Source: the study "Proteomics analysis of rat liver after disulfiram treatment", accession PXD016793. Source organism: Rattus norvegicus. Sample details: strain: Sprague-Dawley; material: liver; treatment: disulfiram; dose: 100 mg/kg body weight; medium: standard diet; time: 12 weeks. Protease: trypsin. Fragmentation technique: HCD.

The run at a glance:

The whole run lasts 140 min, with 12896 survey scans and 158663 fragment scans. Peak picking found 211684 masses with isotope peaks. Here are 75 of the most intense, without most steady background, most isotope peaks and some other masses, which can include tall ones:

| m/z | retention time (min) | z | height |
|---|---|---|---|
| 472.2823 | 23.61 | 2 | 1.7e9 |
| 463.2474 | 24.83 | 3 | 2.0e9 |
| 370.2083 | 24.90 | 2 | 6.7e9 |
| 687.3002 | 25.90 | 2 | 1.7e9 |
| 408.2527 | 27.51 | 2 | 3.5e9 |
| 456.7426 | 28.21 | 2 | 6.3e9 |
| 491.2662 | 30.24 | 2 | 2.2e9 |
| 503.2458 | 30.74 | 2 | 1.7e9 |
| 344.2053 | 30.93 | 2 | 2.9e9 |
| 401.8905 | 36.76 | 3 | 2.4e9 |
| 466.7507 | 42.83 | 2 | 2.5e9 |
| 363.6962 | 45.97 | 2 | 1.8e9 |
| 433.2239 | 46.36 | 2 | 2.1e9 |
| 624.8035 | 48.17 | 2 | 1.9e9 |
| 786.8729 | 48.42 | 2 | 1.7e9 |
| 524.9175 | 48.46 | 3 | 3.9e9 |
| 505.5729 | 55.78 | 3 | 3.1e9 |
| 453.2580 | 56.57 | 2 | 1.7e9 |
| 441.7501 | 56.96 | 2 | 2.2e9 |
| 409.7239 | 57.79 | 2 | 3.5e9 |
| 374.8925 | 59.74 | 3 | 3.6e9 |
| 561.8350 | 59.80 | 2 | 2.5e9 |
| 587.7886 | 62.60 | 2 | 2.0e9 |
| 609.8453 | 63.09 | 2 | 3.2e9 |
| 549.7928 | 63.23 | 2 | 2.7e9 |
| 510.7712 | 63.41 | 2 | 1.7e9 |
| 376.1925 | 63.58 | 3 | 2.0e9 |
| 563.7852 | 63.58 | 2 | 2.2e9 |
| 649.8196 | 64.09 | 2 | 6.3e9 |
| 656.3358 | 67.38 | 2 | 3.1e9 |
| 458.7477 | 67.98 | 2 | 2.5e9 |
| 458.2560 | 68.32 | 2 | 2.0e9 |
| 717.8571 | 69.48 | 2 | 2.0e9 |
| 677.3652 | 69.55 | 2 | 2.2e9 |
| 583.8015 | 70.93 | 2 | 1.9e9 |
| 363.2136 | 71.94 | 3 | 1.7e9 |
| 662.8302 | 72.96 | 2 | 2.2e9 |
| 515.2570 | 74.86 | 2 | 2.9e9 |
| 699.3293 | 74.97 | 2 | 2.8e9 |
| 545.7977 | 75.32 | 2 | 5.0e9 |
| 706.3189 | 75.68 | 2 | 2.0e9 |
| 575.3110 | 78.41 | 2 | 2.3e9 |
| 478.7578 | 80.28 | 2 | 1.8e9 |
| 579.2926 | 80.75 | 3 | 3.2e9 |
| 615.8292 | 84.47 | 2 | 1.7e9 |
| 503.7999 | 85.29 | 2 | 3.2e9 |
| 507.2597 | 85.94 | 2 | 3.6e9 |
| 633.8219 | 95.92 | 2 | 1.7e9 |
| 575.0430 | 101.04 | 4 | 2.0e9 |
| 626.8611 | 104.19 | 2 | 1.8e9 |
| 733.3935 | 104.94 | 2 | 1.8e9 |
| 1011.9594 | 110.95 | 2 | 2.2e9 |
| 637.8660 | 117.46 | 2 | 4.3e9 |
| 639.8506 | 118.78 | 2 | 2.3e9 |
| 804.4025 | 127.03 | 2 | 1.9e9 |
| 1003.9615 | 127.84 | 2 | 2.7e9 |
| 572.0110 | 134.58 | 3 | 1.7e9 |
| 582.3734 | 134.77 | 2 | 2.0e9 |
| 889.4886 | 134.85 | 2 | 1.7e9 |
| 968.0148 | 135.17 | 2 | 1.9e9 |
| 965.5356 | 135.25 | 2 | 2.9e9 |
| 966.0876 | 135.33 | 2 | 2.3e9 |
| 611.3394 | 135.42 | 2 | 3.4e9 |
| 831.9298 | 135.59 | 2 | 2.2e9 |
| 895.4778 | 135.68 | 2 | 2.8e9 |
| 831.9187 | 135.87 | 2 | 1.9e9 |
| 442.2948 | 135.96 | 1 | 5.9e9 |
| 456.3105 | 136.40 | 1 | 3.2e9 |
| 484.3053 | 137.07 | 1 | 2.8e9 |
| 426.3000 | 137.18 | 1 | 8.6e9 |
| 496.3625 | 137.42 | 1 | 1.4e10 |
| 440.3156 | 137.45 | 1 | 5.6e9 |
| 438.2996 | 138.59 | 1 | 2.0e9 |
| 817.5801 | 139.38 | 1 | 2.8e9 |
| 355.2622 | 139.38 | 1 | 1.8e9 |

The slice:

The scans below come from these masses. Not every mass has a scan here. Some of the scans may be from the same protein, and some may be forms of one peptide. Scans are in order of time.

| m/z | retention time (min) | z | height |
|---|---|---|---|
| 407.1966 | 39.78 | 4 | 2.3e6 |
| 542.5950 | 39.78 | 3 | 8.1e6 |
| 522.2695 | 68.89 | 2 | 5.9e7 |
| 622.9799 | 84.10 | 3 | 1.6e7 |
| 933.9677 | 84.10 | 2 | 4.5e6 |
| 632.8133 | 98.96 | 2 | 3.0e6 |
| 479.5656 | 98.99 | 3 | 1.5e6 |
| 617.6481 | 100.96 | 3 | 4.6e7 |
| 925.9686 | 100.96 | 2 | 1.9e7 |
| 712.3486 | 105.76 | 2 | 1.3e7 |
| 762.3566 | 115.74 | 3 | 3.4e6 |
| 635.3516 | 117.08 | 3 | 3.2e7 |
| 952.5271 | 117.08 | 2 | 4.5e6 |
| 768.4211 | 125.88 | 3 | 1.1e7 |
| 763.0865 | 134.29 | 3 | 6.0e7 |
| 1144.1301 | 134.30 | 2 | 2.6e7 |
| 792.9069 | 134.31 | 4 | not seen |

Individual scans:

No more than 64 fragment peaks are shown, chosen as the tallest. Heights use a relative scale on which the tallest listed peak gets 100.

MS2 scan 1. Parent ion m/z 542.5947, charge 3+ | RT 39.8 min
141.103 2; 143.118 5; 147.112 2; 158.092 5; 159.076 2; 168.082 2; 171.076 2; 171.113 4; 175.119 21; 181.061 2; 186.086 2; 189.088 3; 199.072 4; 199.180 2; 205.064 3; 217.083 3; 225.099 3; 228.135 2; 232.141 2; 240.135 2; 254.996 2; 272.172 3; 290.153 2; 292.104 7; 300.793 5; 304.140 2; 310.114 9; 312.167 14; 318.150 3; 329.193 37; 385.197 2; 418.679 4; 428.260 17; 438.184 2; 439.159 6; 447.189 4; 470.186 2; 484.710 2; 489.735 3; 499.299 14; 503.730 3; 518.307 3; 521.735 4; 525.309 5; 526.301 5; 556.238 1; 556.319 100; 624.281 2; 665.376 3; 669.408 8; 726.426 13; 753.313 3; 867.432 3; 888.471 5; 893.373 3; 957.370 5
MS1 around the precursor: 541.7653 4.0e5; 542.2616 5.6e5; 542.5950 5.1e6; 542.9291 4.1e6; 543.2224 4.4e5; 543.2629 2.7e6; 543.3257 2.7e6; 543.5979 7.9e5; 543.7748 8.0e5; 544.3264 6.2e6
Peak annotations: y1+ 175.119, y2+ 232.141, y3+ 329.193, y4+ 428.260, y5+ 499.299, y6+ 556.319, y7+ 669.408, y8+ 726.426, b3+ 310.114, b4+ 439.159, b6+ 624.281, b7+ 753.313, b9+ 957.370, y1-NH3+ 158.092, y3-NH3+ 312.167, b3-H2O+ 292.104, b9-CH4SO+ 893.373, b9-H2O++ 470.186, GL-CO internal 143.118, GL internal 171.113, M[Oxidation]G internal 205.064, GLG internal 228.135, M[Oxidation]GL internal 318.150, EM[Oxidation]GL internal 447.189
Putative peptide: GDHEKGEM[Oxidation]GLGAVPGR
Certainty: 0.99
Could also be: none close
Source protein: Putative hydroxypyruvate isomerase (Hyi, F1LZJ4)

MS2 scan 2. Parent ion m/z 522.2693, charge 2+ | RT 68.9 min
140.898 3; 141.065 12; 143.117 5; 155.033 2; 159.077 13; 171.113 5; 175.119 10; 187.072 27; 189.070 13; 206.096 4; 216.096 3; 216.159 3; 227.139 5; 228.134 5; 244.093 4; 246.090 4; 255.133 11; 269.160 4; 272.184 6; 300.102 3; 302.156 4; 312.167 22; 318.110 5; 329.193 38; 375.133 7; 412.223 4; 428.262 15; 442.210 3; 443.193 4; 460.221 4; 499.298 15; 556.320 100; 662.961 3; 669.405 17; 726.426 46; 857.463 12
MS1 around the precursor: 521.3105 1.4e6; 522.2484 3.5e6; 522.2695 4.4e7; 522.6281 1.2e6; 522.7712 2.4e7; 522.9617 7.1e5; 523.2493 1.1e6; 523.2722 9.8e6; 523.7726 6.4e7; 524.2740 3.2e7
Compared with scan 1, the neutral mass is about 582.24 Da lighter. The peaks in common include that scan's y1+, y3+, y4+, y5+, y6+, y7+ and y8+. Moved by the same mass: scan 1's b9+ to 375.133 (b4+ here).
Peak annotations: y1+ 175.119, y3+ 329.193, y4+ 428.262, y5+ 499.298, y6+ 556.320, y7+ 669.405, y8+ 726.426, y9+ 857.463, b2+ 187.072, b3+ 318.110, b4+ 375.133, y3-NH3+ 312.167, b3-H2O+ 300.102, a2+ 159.077, GL-CO internal 143.117, GL internal 171.113, MG internal 189.070, GLG internal 228.134, MGL internal 302.156
Putative peptide: GEMGLGAVPGR
Certainty: 0.99
Could also be: none close
Source protein: Putative hydroxypyruvate isomerase (Hyi, F1LZJ4)

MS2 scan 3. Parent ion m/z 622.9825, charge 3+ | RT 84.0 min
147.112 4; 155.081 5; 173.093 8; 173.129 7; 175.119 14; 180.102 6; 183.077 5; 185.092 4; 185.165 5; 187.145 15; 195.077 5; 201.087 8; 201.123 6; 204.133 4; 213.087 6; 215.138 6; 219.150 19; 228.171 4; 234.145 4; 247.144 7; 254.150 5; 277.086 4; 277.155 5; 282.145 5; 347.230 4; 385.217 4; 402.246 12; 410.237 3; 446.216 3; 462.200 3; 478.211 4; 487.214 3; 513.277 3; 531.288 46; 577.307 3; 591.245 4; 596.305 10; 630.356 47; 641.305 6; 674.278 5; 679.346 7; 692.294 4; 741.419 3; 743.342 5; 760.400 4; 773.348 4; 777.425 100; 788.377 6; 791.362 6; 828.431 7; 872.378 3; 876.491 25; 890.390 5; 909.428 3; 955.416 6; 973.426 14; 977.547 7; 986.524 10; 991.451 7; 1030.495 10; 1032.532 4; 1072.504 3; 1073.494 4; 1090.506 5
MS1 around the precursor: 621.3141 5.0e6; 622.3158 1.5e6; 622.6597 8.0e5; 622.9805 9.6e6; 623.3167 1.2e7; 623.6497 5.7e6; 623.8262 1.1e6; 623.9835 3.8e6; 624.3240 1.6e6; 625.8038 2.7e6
Peak annotations: y1+ 175.119, y3+ 402.246, y4+ 531.288, y5+ 630.356, y6+ 777.425, y7+ 876.491, y8+ 977.547, b2+ 201.087, b8+ 890.390, b9+ 991.451, b10+ 1090.506, y3-NH3+ 385.217, y4-H2O+ 513.277, y6-NH3+ 760.400, b2-H2O+ 183.077, b3-H2O+ 282.145, b4-H2O+ 410.237, b6-H2O+ 596.305, b7-H2O+ 743.342, b8-H2O+ 872.378, b9-H2O+ 973.426, b9-H2O++ 487.214, b10-H2O+ 1072.504, b10-NH3+ 1073.494, a2+ 173.093, TV-CO internal 173.129, TV internal 201.123, VF-CO internal 219.150, VK internal 228.171, VF internal 247.144, EM[Oxidation] internal 277.086, KGEM[Oxidation] internal 462.200
Putative peptide: EAVKGEM[Oxidation]ETVFVENLR
Certainty: 0.99
Could also be: none close
Source protein: Putative hydroxypyruvate isomerase (Hyi, F1LZJ4)

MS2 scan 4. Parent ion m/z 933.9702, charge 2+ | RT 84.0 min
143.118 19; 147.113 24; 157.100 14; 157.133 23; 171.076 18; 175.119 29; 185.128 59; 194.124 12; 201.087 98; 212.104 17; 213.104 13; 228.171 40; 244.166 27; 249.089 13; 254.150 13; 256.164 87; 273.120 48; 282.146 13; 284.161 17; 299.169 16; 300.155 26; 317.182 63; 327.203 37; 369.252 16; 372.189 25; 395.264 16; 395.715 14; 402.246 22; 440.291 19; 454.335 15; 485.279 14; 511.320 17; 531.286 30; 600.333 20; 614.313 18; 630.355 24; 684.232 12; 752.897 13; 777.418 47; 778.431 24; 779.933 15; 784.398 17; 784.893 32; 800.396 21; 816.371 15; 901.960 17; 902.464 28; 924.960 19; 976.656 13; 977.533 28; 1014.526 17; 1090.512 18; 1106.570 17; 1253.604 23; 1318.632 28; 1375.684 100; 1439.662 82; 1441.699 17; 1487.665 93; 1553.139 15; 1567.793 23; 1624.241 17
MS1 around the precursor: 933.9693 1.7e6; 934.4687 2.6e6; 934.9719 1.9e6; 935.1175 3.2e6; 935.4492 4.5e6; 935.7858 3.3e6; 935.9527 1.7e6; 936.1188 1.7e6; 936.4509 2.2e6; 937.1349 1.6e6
Same neutral mass as scan 3, in a different charge state and at about the same time. Shared peaks include scan 3's b2+, b10+, y1+, y3+, y4+, y5+, y6+ and y8+.
Peak annotations: y1+ 175.119, y3+ 402.246, y4+ 531.286, y5+ 630.355, y6+ 777.418, y8+ 977.533, y9+ 1106.570, y10+ 1253.604, y12+ 1439.662, y13+ 1567.793, y13++ 784.398, b2+ 201.087, b3+ 300.155, b5+ 485.279, b6+ 614.313, b10+ 1090.512, y12-CH4SO+ 1375.684, b3-H2O+ 282.146, b12-H2O+ 1318.632, precursor-H2O++ 924.960
Putative peptide: EAVKGEM[Oxidation]ETVFVENLR
Certainty: 0.99
Could also be: none close
Source protein: Putative hydroxypyruvate isomerase (Hyi, F1LZJ4)

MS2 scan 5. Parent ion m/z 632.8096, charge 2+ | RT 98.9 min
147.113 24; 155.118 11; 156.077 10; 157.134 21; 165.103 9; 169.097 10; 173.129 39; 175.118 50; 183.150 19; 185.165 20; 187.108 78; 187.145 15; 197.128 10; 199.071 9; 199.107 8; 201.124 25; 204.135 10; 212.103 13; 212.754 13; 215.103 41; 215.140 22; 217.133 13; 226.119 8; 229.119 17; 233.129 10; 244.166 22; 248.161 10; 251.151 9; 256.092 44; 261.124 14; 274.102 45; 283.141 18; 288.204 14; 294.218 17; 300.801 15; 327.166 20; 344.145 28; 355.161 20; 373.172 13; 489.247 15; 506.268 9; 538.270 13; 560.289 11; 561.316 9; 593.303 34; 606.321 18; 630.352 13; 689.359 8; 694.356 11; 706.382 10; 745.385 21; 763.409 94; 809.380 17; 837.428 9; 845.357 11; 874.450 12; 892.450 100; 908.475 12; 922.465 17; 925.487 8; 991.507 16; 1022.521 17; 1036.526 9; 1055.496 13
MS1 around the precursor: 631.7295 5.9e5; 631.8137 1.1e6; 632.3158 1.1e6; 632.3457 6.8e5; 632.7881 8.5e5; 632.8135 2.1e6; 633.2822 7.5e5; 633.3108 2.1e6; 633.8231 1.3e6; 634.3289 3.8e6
Peak annotations: y1+ 175.118, y2+ 288.204, y3+ 506.268, y4+ 593.303, y5+ 706.382, y6+ 763.409, y7+ 892.450, y8+ 991.507, b3+ 274.102, b4+ 373.172, y3-NH3+ 489.247, y5-NH3+ 689.359, y7-H2O+ 874.450, y9-NH3++ 538.270, b3-H2O+ 256.092, b4-H2O+ 355.161
Putative peptide: GDTVEGLSW[Dioxidation]LR
Certainty: 0.90
Could also be: none close
Source protein: Putative hydroxypyruvate isomerase (Hyi, F1LZJ4)

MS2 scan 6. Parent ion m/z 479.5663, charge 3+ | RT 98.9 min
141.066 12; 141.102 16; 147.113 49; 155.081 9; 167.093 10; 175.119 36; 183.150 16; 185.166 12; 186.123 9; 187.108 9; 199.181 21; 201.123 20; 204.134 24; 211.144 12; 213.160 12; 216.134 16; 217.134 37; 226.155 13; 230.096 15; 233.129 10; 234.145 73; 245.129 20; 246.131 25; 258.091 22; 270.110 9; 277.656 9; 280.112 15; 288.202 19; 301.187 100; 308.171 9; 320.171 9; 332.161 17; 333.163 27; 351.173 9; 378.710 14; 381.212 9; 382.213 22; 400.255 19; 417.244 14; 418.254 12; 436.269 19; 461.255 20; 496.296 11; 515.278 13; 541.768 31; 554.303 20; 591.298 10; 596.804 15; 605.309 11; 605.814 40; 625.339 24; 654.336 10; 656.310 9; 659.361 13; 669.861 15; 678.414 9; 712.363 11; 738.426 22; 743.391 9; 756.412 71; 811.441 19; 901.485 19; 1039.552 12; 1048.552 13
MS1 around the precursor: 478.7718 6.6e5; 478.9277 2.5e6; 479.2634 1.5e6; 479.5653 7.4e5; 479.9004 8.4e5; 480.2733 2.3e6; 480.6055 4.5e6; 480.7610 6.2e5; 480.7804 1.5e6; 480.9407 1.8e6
Peak annotations: y1+ 175.119, y2+ 288.202, y3+ 417.244, y4+ 554.303, y4++ 277.656, y5+ 625.339, y6+ 738.426, y7+ 901.485, y8+ 1048.552
Putative peptide: MPC[Carbamidomethyl]FYLAHELR
Certainty: 0.90
Could also be: none close
Source protein: F-box only protein 4 (Fbxo4, A6KGC3)

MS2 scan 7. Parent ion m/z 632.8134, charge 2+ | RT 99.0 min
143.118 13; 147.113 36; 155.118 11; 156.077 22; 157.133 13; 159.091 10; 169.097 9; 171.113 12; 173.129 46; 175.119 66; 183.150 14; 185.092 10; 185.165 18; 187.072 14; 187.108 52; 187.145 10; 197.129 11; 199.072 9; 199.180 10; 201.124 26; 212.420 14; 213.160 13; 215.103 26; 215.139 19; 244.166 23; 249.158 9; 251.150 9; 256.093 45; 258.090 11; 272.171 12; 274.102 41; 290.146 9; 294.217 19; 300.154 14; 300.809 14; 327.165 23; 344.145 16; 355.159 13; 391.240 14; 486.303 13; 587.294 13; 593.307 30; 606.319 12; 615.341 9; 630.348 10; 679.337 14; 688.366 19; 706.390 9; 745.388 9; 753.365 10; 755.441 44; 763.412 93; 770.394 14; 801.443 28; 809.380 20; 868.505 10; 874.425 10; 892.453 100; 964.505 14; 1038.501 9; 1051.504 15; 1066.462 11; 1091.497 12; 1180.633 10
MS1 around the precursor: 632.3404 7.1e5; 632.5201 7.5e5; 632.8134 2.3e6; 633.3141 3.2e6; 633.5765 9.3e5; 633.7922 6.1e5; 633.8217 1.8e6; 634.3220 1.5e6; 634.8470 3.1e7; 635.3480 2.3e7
The same precursor as scan 5 and at about the same time. Recurring here: scan 5's b3+, y1+, y4+, y5+, y6+ and y7+.
Peak annotations: y1+ 175.119, y4+ 593.307, y5+ 706.390, y6+ 763.412, y7+ 892.453, b3+ 274.102, b3-H2O+ 256.093, b4-H2O+ 355.159, EGL internal 300.154, immonium W 159.091
Putative peptide: GDTVEGLSW[Dioxidation]LR
Certainty: 0.85
Could also be: none close
Source protein: Putative hydroxypyruvate isomerase (Hyi, F1LZJ4)

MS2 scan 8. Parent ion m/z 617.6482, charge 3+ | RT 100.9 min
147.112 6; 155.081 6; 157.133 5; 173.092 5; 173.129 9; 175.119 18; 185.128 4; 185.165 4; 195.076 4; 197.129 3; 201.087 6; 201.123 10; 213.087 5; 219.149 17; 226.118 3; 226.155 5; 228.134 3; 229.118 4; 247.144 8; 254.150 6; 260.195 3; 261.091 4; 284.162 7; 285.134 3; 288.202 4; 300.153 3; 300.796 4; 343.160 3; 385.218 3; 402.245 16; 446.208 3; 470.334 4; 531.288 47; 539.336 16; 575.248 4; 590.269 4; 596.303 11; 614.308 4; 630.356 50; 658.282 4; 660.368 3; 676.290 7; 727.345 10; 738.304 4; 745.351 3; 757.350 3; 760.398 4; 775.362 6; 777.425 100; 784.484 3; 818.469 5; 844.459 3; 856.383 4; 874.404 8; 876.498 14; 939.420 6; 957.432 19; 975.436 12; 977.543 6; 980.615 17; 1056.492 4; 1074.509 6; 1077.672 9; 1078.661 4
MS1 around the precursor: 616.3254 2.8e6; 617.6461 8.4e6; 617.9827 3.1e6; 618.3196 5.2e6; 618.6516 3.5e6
Against scan 3, this peptide measures about 16.00 Da lighter. Recurring here: scan 3's b2+, y1+, y3+, y4+, y5+, y6+, y7+ and y8+. Shifted by that mass: that scan's b8+ to 874.404, b9+ to 975.436, b10+ to 1074.509.
Peak annotations: y1+ 175.119, y2+ 288.202, y3+ 402.245, y4+ 531.288, y5+ 630.356, y6+ 777.425, y7+ 876.498, y8+ 977.543, b2+ 201.087, b3+ 300.153, b6+ 614.308, b7+ 745.351, b8+ 874.404, b9+ 975.436, b10+ 1074.509, y3-NH3+ 385.218, y6-NH3+ 760.398, b6-H2O+ 596.303, b7-H2O+ 727.345, b8-H2O+ 856.383, b9-H2O+ 957.432, b10-H2O+ 1056.492, a2+ 173.092, TV-CO internal 173.129, TV internal 201.123, VF-CO internal 219.149, NL internal 228.134, VE internal 229.118, VF internal 247.144, EM internal 261.091, VEN internal 343.160, KGEM internal 446.208
Putative peptide: EAVKGEMETVFVENLR
Certainty: 0.99
Could also be: none close
Source protein: Putative hydroxypyruvate isomerase (Hyi, F1LZJ4)

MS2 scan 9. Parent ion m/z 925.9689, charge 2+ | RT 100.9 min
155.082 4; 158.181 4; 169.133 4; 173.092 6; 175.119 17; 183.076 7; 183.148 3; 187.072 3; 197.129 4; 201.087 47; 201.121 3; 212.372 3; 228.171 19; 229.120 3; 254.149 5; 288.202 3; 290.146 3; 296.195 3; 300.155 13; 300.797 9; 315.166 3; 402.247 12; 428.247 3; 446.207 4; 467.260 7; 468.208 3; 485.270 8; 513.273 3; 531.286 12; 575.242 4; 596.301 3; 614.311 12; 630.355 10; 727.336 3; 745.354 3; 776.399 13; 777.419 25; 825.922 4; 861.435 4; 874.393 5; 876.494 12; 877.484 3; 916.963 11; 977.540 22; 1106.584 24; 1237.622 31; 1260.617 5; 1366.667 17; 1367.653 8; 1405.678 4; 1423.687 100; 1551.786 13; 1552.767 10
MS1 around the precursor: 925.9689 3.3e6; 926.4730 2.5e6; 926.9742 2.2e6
Same neutral mass as scan 8, at another charge and at about the same time. Shared peaks include that scan's y1+, y2+, y3+, y4+, y5+, y6+, y7+ and y8+.
Peak annotations: y1+ 175.119, y2+ 288.202, y3+ 402.247, y4+ 531.286, y5+ 630.355, y6+ 777.419, y7+ 876.494, y8+ 977.540, y9+ 1106.584, y10+ 1237.622, y11+ 1366.667, y12+ 1423.687, y13+ 1551.786, y13++ 776.399, y14++ 825.922, b2+ 201.087, b3+ 300.155, b4+ 428.247, b5+ 485.270, b6+ 614.311, b7+ 745.354, b8+ 874.393, y4-H2O+ 513.273, y12-H2O+ 1405.678, b2-H2O+ 183.076, b5-H2O+ 467.260, b6-H2O+ 596.301, b7-H2O+ 727.336, a2+ 173.092, precursor-H2O++ 916.963, GE internal 187.072, TV internal 201.121, VK internal 228.171, VE internal 229.120, KGE internal 315.166, KGEM internal 446.207
Putative peptide: EAVKGEMETVFVENLR
Certainty: 0.99
Could also be: none close
Source protein: Putative hydroxypyruvate isomerase (Hyi, F1LZJ4)

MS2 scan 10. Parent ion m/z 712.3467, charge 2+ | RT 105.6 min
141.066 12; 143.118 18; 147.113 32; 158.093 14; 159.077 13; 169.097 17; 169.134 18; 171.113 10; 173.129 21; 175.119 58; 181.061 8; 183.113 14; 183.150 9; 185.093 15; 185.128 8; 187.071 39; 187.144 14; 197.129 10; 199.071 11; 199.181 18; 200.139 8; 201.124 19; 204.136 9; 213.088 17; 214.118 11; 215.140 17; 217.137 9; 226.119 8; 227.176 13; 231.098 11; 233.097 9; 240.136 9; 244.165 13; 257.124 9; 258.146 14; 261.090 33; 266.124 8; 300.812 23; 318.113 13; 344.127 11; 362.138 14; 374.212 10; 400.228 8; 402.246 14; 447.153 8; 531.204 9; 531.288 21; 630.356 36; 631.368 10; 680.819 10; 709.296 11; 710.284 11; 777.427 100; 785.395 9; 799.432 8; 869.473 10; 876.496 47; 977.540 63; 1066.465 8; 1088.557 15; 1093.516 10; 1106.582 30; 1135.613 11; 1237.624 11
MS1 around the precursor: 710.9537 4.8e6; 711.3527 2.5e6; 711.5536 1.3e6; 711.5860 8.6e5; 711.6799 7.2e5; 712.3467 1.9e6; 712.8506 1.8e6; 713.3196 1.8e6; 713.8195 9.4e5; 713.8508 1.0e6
Against scan 8, the neutral mass is about 427.24 Da lighter. Shared peaks include scan 8's y1+, y3+, y4+, y5+, y6+, y7+ and y8+. Moved by the same mass: scan 8's b7+ to 318.113 (b3+ here), b8+ to 447.153 (b4+ here).
Peak annotations: y1+ 175.119, y3+ 402.246, y4+ 531.288, y5+ 630.356, y6+ 777.427, y7+ 876.496, y8+ 977.540, y9+ 1106.582, y10+ 1237.624, b2+ 187.071, b3+ 318.113, b4+ 447.153, y1-NH3+ 158.093, a2+ 159.077, TV-CO internal 173.129, TV-H2O internal 183.113, TV internal 201.124, ET-H2O internal 213.088, ET internal 231.098, EM-CO internal 233.097, EM internal 261.090, MET-H2O internal 344.127, MET internal 362.138
Putative peptide: GEMETVFVENLR
Certainty: 0.99
Could also be: none close
Source protein: Putative hydroxypyruvate isomerase (Hyi, F1LZJ4)

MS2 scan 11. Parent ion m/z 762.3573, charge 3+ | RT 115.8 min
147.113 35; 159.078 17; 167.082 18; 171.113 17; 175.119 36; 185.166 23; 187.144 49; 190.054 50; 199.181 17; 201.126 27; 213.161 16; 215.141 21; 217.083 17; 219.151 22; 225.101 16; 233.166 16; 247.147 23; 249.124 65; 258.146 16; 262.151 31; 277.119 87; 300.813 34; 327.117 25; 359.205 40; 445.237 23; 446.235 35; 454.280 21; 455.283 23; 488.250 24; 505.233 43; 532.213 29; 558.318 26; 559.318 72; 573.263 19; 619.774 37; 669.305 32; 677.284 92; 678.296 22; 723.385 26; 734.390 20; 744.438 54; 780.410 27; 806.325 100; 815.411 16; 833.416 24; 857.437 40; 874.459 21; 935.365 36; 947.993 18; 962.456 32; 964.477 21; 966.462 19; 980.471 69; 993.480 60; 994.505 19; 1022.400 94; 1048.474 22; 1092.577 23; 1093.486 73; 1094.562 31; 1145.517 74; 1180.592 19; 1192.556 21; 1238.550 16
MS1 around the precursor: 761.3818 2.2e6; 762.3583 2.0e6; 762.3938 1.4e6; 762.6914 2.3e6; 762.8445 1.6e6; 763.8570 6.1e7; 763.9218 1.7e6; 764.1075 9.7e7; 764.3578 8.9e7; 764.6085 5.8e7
Peak annotations: y1+ 175.119, y2+ 262.151, y4+ 505.233, y6+ 677.284, y7+ 806.325, y8+ 935.365, y9+ 1022.400, b8+ 980.471, b8-H2O+ 962.456, VAS internal 258.146
Putative peptide: EALKEFDFLVASEEGDNESR
Certainty: 0.90
Could also be: none close
Source protein: Striatin (Strn, P70483)

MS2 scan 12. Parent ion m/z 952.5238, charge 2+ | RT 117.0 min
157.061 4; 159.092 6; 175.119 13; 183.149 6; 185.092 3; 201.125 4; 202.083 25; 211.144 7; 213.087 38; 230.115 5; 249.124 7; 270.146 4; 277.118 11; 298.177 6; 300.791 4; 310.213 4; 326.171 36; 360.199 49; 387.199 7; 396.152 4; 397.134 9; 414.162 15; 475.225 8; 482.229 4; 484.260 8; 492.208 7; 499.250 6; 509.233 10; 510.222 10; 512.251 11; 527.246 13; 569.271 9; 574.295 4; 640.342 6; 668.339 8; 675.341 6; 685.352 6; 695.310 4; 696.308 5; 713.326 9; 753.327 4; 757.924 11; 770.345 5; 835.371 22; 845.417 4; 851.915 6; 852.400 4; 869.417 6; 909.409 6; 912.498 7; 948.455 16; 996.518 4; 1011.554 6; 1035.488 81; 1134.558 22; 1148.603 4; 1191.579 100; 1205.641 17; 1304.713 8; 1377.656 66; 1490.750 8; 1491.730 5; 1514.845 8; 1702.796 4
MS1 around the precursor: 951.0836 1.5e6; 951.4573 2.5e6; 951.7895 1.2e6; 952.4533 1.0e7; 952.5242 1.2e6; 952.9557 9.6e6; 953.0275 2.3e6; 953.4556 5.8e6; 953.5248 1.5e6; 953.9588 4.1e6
Peak annotations: y1+ 175.119, y3+ 387.199, y6+ 685.352, y8+ 912.498, y9+ 1011.554, y10+ 1148.603, y11+ 1205.641, y12+ 1304.713, y14+ 1514.845, y14++ 757.924, b2+ 277.118, y6-NH3+ 668.339, a2+ 249.124
Putative peptide: EFLPIVGHVQVAQVPDR
Certainty: 0.90
Could also be: none close
Source protein: Putative hydroxypyruvate isomerase (Hyi, F1LZJ4)

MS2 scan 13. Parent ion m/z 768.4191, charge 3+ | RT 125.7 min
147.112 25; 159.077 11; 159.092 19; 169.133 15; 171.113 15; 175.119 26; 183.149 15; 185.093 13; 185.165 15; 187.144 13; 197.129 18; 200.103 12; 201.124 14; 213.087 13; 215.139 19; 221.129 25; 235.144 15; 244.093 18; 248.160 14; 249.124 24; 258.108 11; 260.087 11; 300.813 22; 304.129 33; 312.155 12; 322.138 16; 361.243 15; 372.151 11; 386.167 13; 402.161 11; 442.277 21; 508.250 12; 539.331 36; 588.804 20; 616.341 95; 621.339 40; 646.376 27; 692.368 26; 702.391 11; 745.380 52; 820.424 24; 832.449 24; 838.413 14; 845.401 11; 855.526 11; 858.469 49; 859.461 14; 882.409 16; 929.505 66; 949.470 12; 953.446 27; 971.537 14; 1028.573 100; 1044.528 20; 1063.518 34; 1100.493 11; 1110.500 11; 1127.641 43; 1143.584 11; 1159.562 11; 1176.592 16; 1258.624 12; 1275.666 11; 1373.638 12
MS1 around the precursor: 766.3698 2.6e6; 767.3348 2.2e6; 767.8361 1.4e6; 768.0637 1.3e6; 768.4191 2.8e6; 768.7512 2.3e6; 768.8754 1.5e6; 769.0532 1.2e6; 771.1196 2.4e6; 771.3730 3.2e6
Peak annotations: y1+ 175.119, y5+ 616.341, y6+ 745.380, y7+ 858.469, y8+ 971.537, y9+ 1028.573, y10+ 1127.641, b5+ 508.250, b6+ 621.339, b7+ 692.368, b8+ 820.424, b9+ 949.470, b10+ 1063.518, b11+ 1176.592, b11++ 588.804, b12+ 1275.666, b11-NH3+ 1159.562, b12-NH3+ 1258.624, GL internal 171.113, AQ internal 200.103, EN internal 244.093, QE internal 258.108, QEN internal 372.151
Putative peptide: HAAEVLAQENLVGLLEP[Oxidation]INTR
Certainty: 0.70
Could also be: none close
Source protein: Putative hydroxypyruvate isomerase (Hyi, F1LZJ4), if the peptide is right

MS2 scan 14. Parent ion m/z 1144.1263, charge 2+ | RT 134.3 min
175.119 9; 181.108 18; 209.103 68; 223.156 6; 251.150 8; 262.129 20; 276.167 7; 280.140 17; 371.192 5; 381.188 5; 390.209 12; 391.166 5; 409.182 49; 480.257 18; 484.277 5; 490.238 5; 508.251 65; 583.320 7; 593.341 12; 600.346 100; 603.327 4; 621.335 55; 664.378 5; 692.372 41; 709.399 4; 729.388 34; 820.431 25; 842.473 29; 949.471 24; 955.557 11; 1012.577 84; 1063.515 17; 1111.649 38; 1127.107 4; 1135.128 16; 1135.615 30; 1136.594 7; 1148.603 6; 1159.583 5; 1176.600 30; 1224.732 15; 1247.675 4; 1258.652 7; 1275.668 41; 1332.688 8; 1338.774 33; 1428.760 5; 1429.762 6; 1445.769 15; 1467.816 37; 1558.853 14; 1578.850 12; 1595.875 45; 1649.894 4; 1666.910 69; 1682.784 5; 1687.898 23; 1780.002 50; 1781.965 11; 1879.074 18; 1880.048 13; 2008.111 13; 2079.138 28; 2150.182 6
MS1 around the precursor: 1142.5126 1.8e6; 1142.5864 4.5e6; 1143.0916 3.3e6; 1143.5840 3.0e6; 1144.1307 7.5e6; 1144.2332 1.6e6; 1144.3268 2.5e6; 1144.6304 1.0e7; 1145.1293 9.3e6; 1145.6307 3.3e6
Peak annotations: y1+ 175.119, y2+ 276.167, y3+ 390.209, y5+ 600.346, y6+ 729.388, y7+ 842.473, y8+ 955.557, y9+ 1012.577, y10+ 1111.649, y11+ 1224.732, y12+ 1338.774, y13+ 1467.816, y14+ 1595.875, y15+ 1666.910, y16+ 1780.002, y17+ 1879.074, y18+ 2008.111, y19+ 2079.138, y20+ 2150.182, b2+ 209.103, b3+ 280.140, b4+ 409.182, b5+ 508.251, b6+ 621.335, b7+ 692.372, b8+ 820.431, b9+ 949.471, b10+ 1063.515, b11+ 1176.600, b12+ 1275.668, b13+ 1332.688, b14+ 1445.769, b15+ 1558.853, b16+ 1687.898, y5-NH3+ 583.320, y14-NH3+ 1578.850, y15-NH3+ 1649.894, b3-H2O+ 262.129, b5-H2O+ 490.238, b6-H2O+ 603.327, b11-NH3+ 1159.583, b12-NH3+ 1258.652, b14-NH3+ 1428.760, a2+ 181.108, a4+ 381.188, a5+ 480.257, a6+ 593.341, a7+ 664.378, a11+ 1148.603, a12+ 1247.675, precursor-H2O++ 1135.128, precursor-NH3++ 1135.615, AAEV internal 371.192, b14-NH3+ isotope 1429.762
Putative peptide: HAAEVLAQENLVGLLEPINTR
Certainty: 0.99
Could also be: none close
Source protein: Putative hydroxypyruvate isomerase (Hyi, F1LZJ4)

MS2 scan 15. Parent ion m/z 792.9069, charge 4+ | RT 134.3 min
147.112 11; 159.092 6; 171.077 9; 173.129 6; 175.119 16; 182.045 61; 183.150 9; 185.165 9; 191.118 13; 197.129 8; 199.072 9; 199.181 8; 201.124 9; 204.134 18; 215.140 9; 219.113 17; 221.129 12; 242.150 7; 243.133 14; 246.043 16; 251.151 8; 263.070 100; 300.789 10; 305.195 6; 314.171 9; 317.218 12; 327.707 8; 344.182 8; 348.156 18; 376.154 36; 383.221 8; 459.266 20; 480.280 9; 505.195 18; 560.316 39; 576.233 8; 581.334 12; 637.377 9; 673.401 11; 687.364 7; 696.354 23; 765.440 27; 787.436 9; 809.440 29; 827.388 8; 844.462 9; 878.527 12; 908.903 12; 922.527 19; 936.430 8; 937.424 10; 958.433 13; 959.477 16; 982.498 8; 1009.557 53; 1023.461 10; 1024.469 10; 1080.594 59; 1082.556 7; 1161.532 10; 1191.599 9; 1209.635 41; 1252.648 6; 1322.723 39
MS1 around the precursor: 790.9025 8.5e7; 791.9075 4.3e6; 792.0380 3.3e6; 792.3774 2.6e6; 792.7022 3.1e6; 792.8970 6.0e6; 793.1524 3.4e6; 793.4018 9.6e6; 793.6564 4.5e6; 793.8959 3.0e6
Peak annotations: y1+ 175.119, y4+ 459.266, y5+ 560.316, y6+ 673.401, y7+ 787.436, y8+ 844.462, y9+ 959.477, b6+ 637.377, b7+ 765.440, b7++ 383.221, b8+ 878.527, b11+ 1252.648, b16++ 982.498, immonium W 159.092
Putative peptide: VGRPNLQLQMDIFHWQVM[Oxidation]DGNLTGNIR
Certainty: 0.90
Could also be: none close
Source protein: Putative hydroxypyruvate isomerase (Hyi, F1LZJ4)

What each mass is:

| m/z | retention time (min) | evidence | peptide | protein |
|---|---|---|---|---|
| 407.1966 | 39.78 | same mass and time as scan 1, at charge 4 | GDHEKGEM[Oxidation]GLGAVPGR | Hyi |
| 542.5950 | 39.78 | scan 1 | GDHEKGEM[Oxidation]GLGAVPGR | Hyi |
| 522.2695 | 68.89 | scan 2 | GEMGLGAVPGR | Hyi |
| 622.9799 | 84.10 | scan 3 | EAVKGEM[Oxidation]ETVFVENLR | Hyi |
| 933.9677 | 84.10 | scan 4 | EAVKGEM[Oxidation]ETVFVENLR | Hyi |
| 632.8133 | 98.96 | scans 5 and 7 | GDTVEGLSW[Dioxidation]LR | Hyi |
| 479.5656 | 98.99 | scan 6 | MPC[Carbamidomethyl]FYLAHELR | Fbxo4 |
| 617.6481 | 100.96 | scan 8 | EAVKGEMETVFVENLR | Hyi |
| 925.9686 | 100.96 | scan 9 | EAVKGEMETVFVENLR | Hyi |
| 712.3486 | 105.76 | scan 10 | GEMETVFVENLR | Hyi |
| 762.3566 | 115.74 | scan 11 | EALKEFDFLVASEEGDNESR | Strn |
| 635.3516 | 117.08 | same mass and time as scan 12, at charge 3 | EFLPIVGHVQVAQVPDR | Hyi |
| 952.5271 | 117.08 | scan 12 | EFLPIVGHVQVAQVPDR | Hyi |
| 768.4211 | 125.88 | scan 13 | HAAEVLAQENLVGLLEP[Oxidation]INTR (uncertain) | Hyi, if the peptide is right |
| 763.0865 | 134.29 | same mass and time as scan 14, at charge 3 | HAAEVLAQENLVGLLEPINTR | Hyi |
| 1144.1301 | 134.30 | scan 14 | HAAEVLAQENLVGLLEPINTR | Hyi |
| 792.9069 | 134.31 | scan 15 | VGRPNLQLQMDIFHWQVM[Oxidation]DGNLTGNIR | Hyi |

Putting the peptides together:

- Scans 1, 2, 3, 4, 5, 7, 8, 9, 10, 12, 14 and 15: 8 peptides of Putative hydroxypyruvate isomerase (Hyi, F1LZJ4). These scans cover residues 67-82, 119-155, 176-219 and 254-264 of its 277 residues. Scan 13 may belong here too.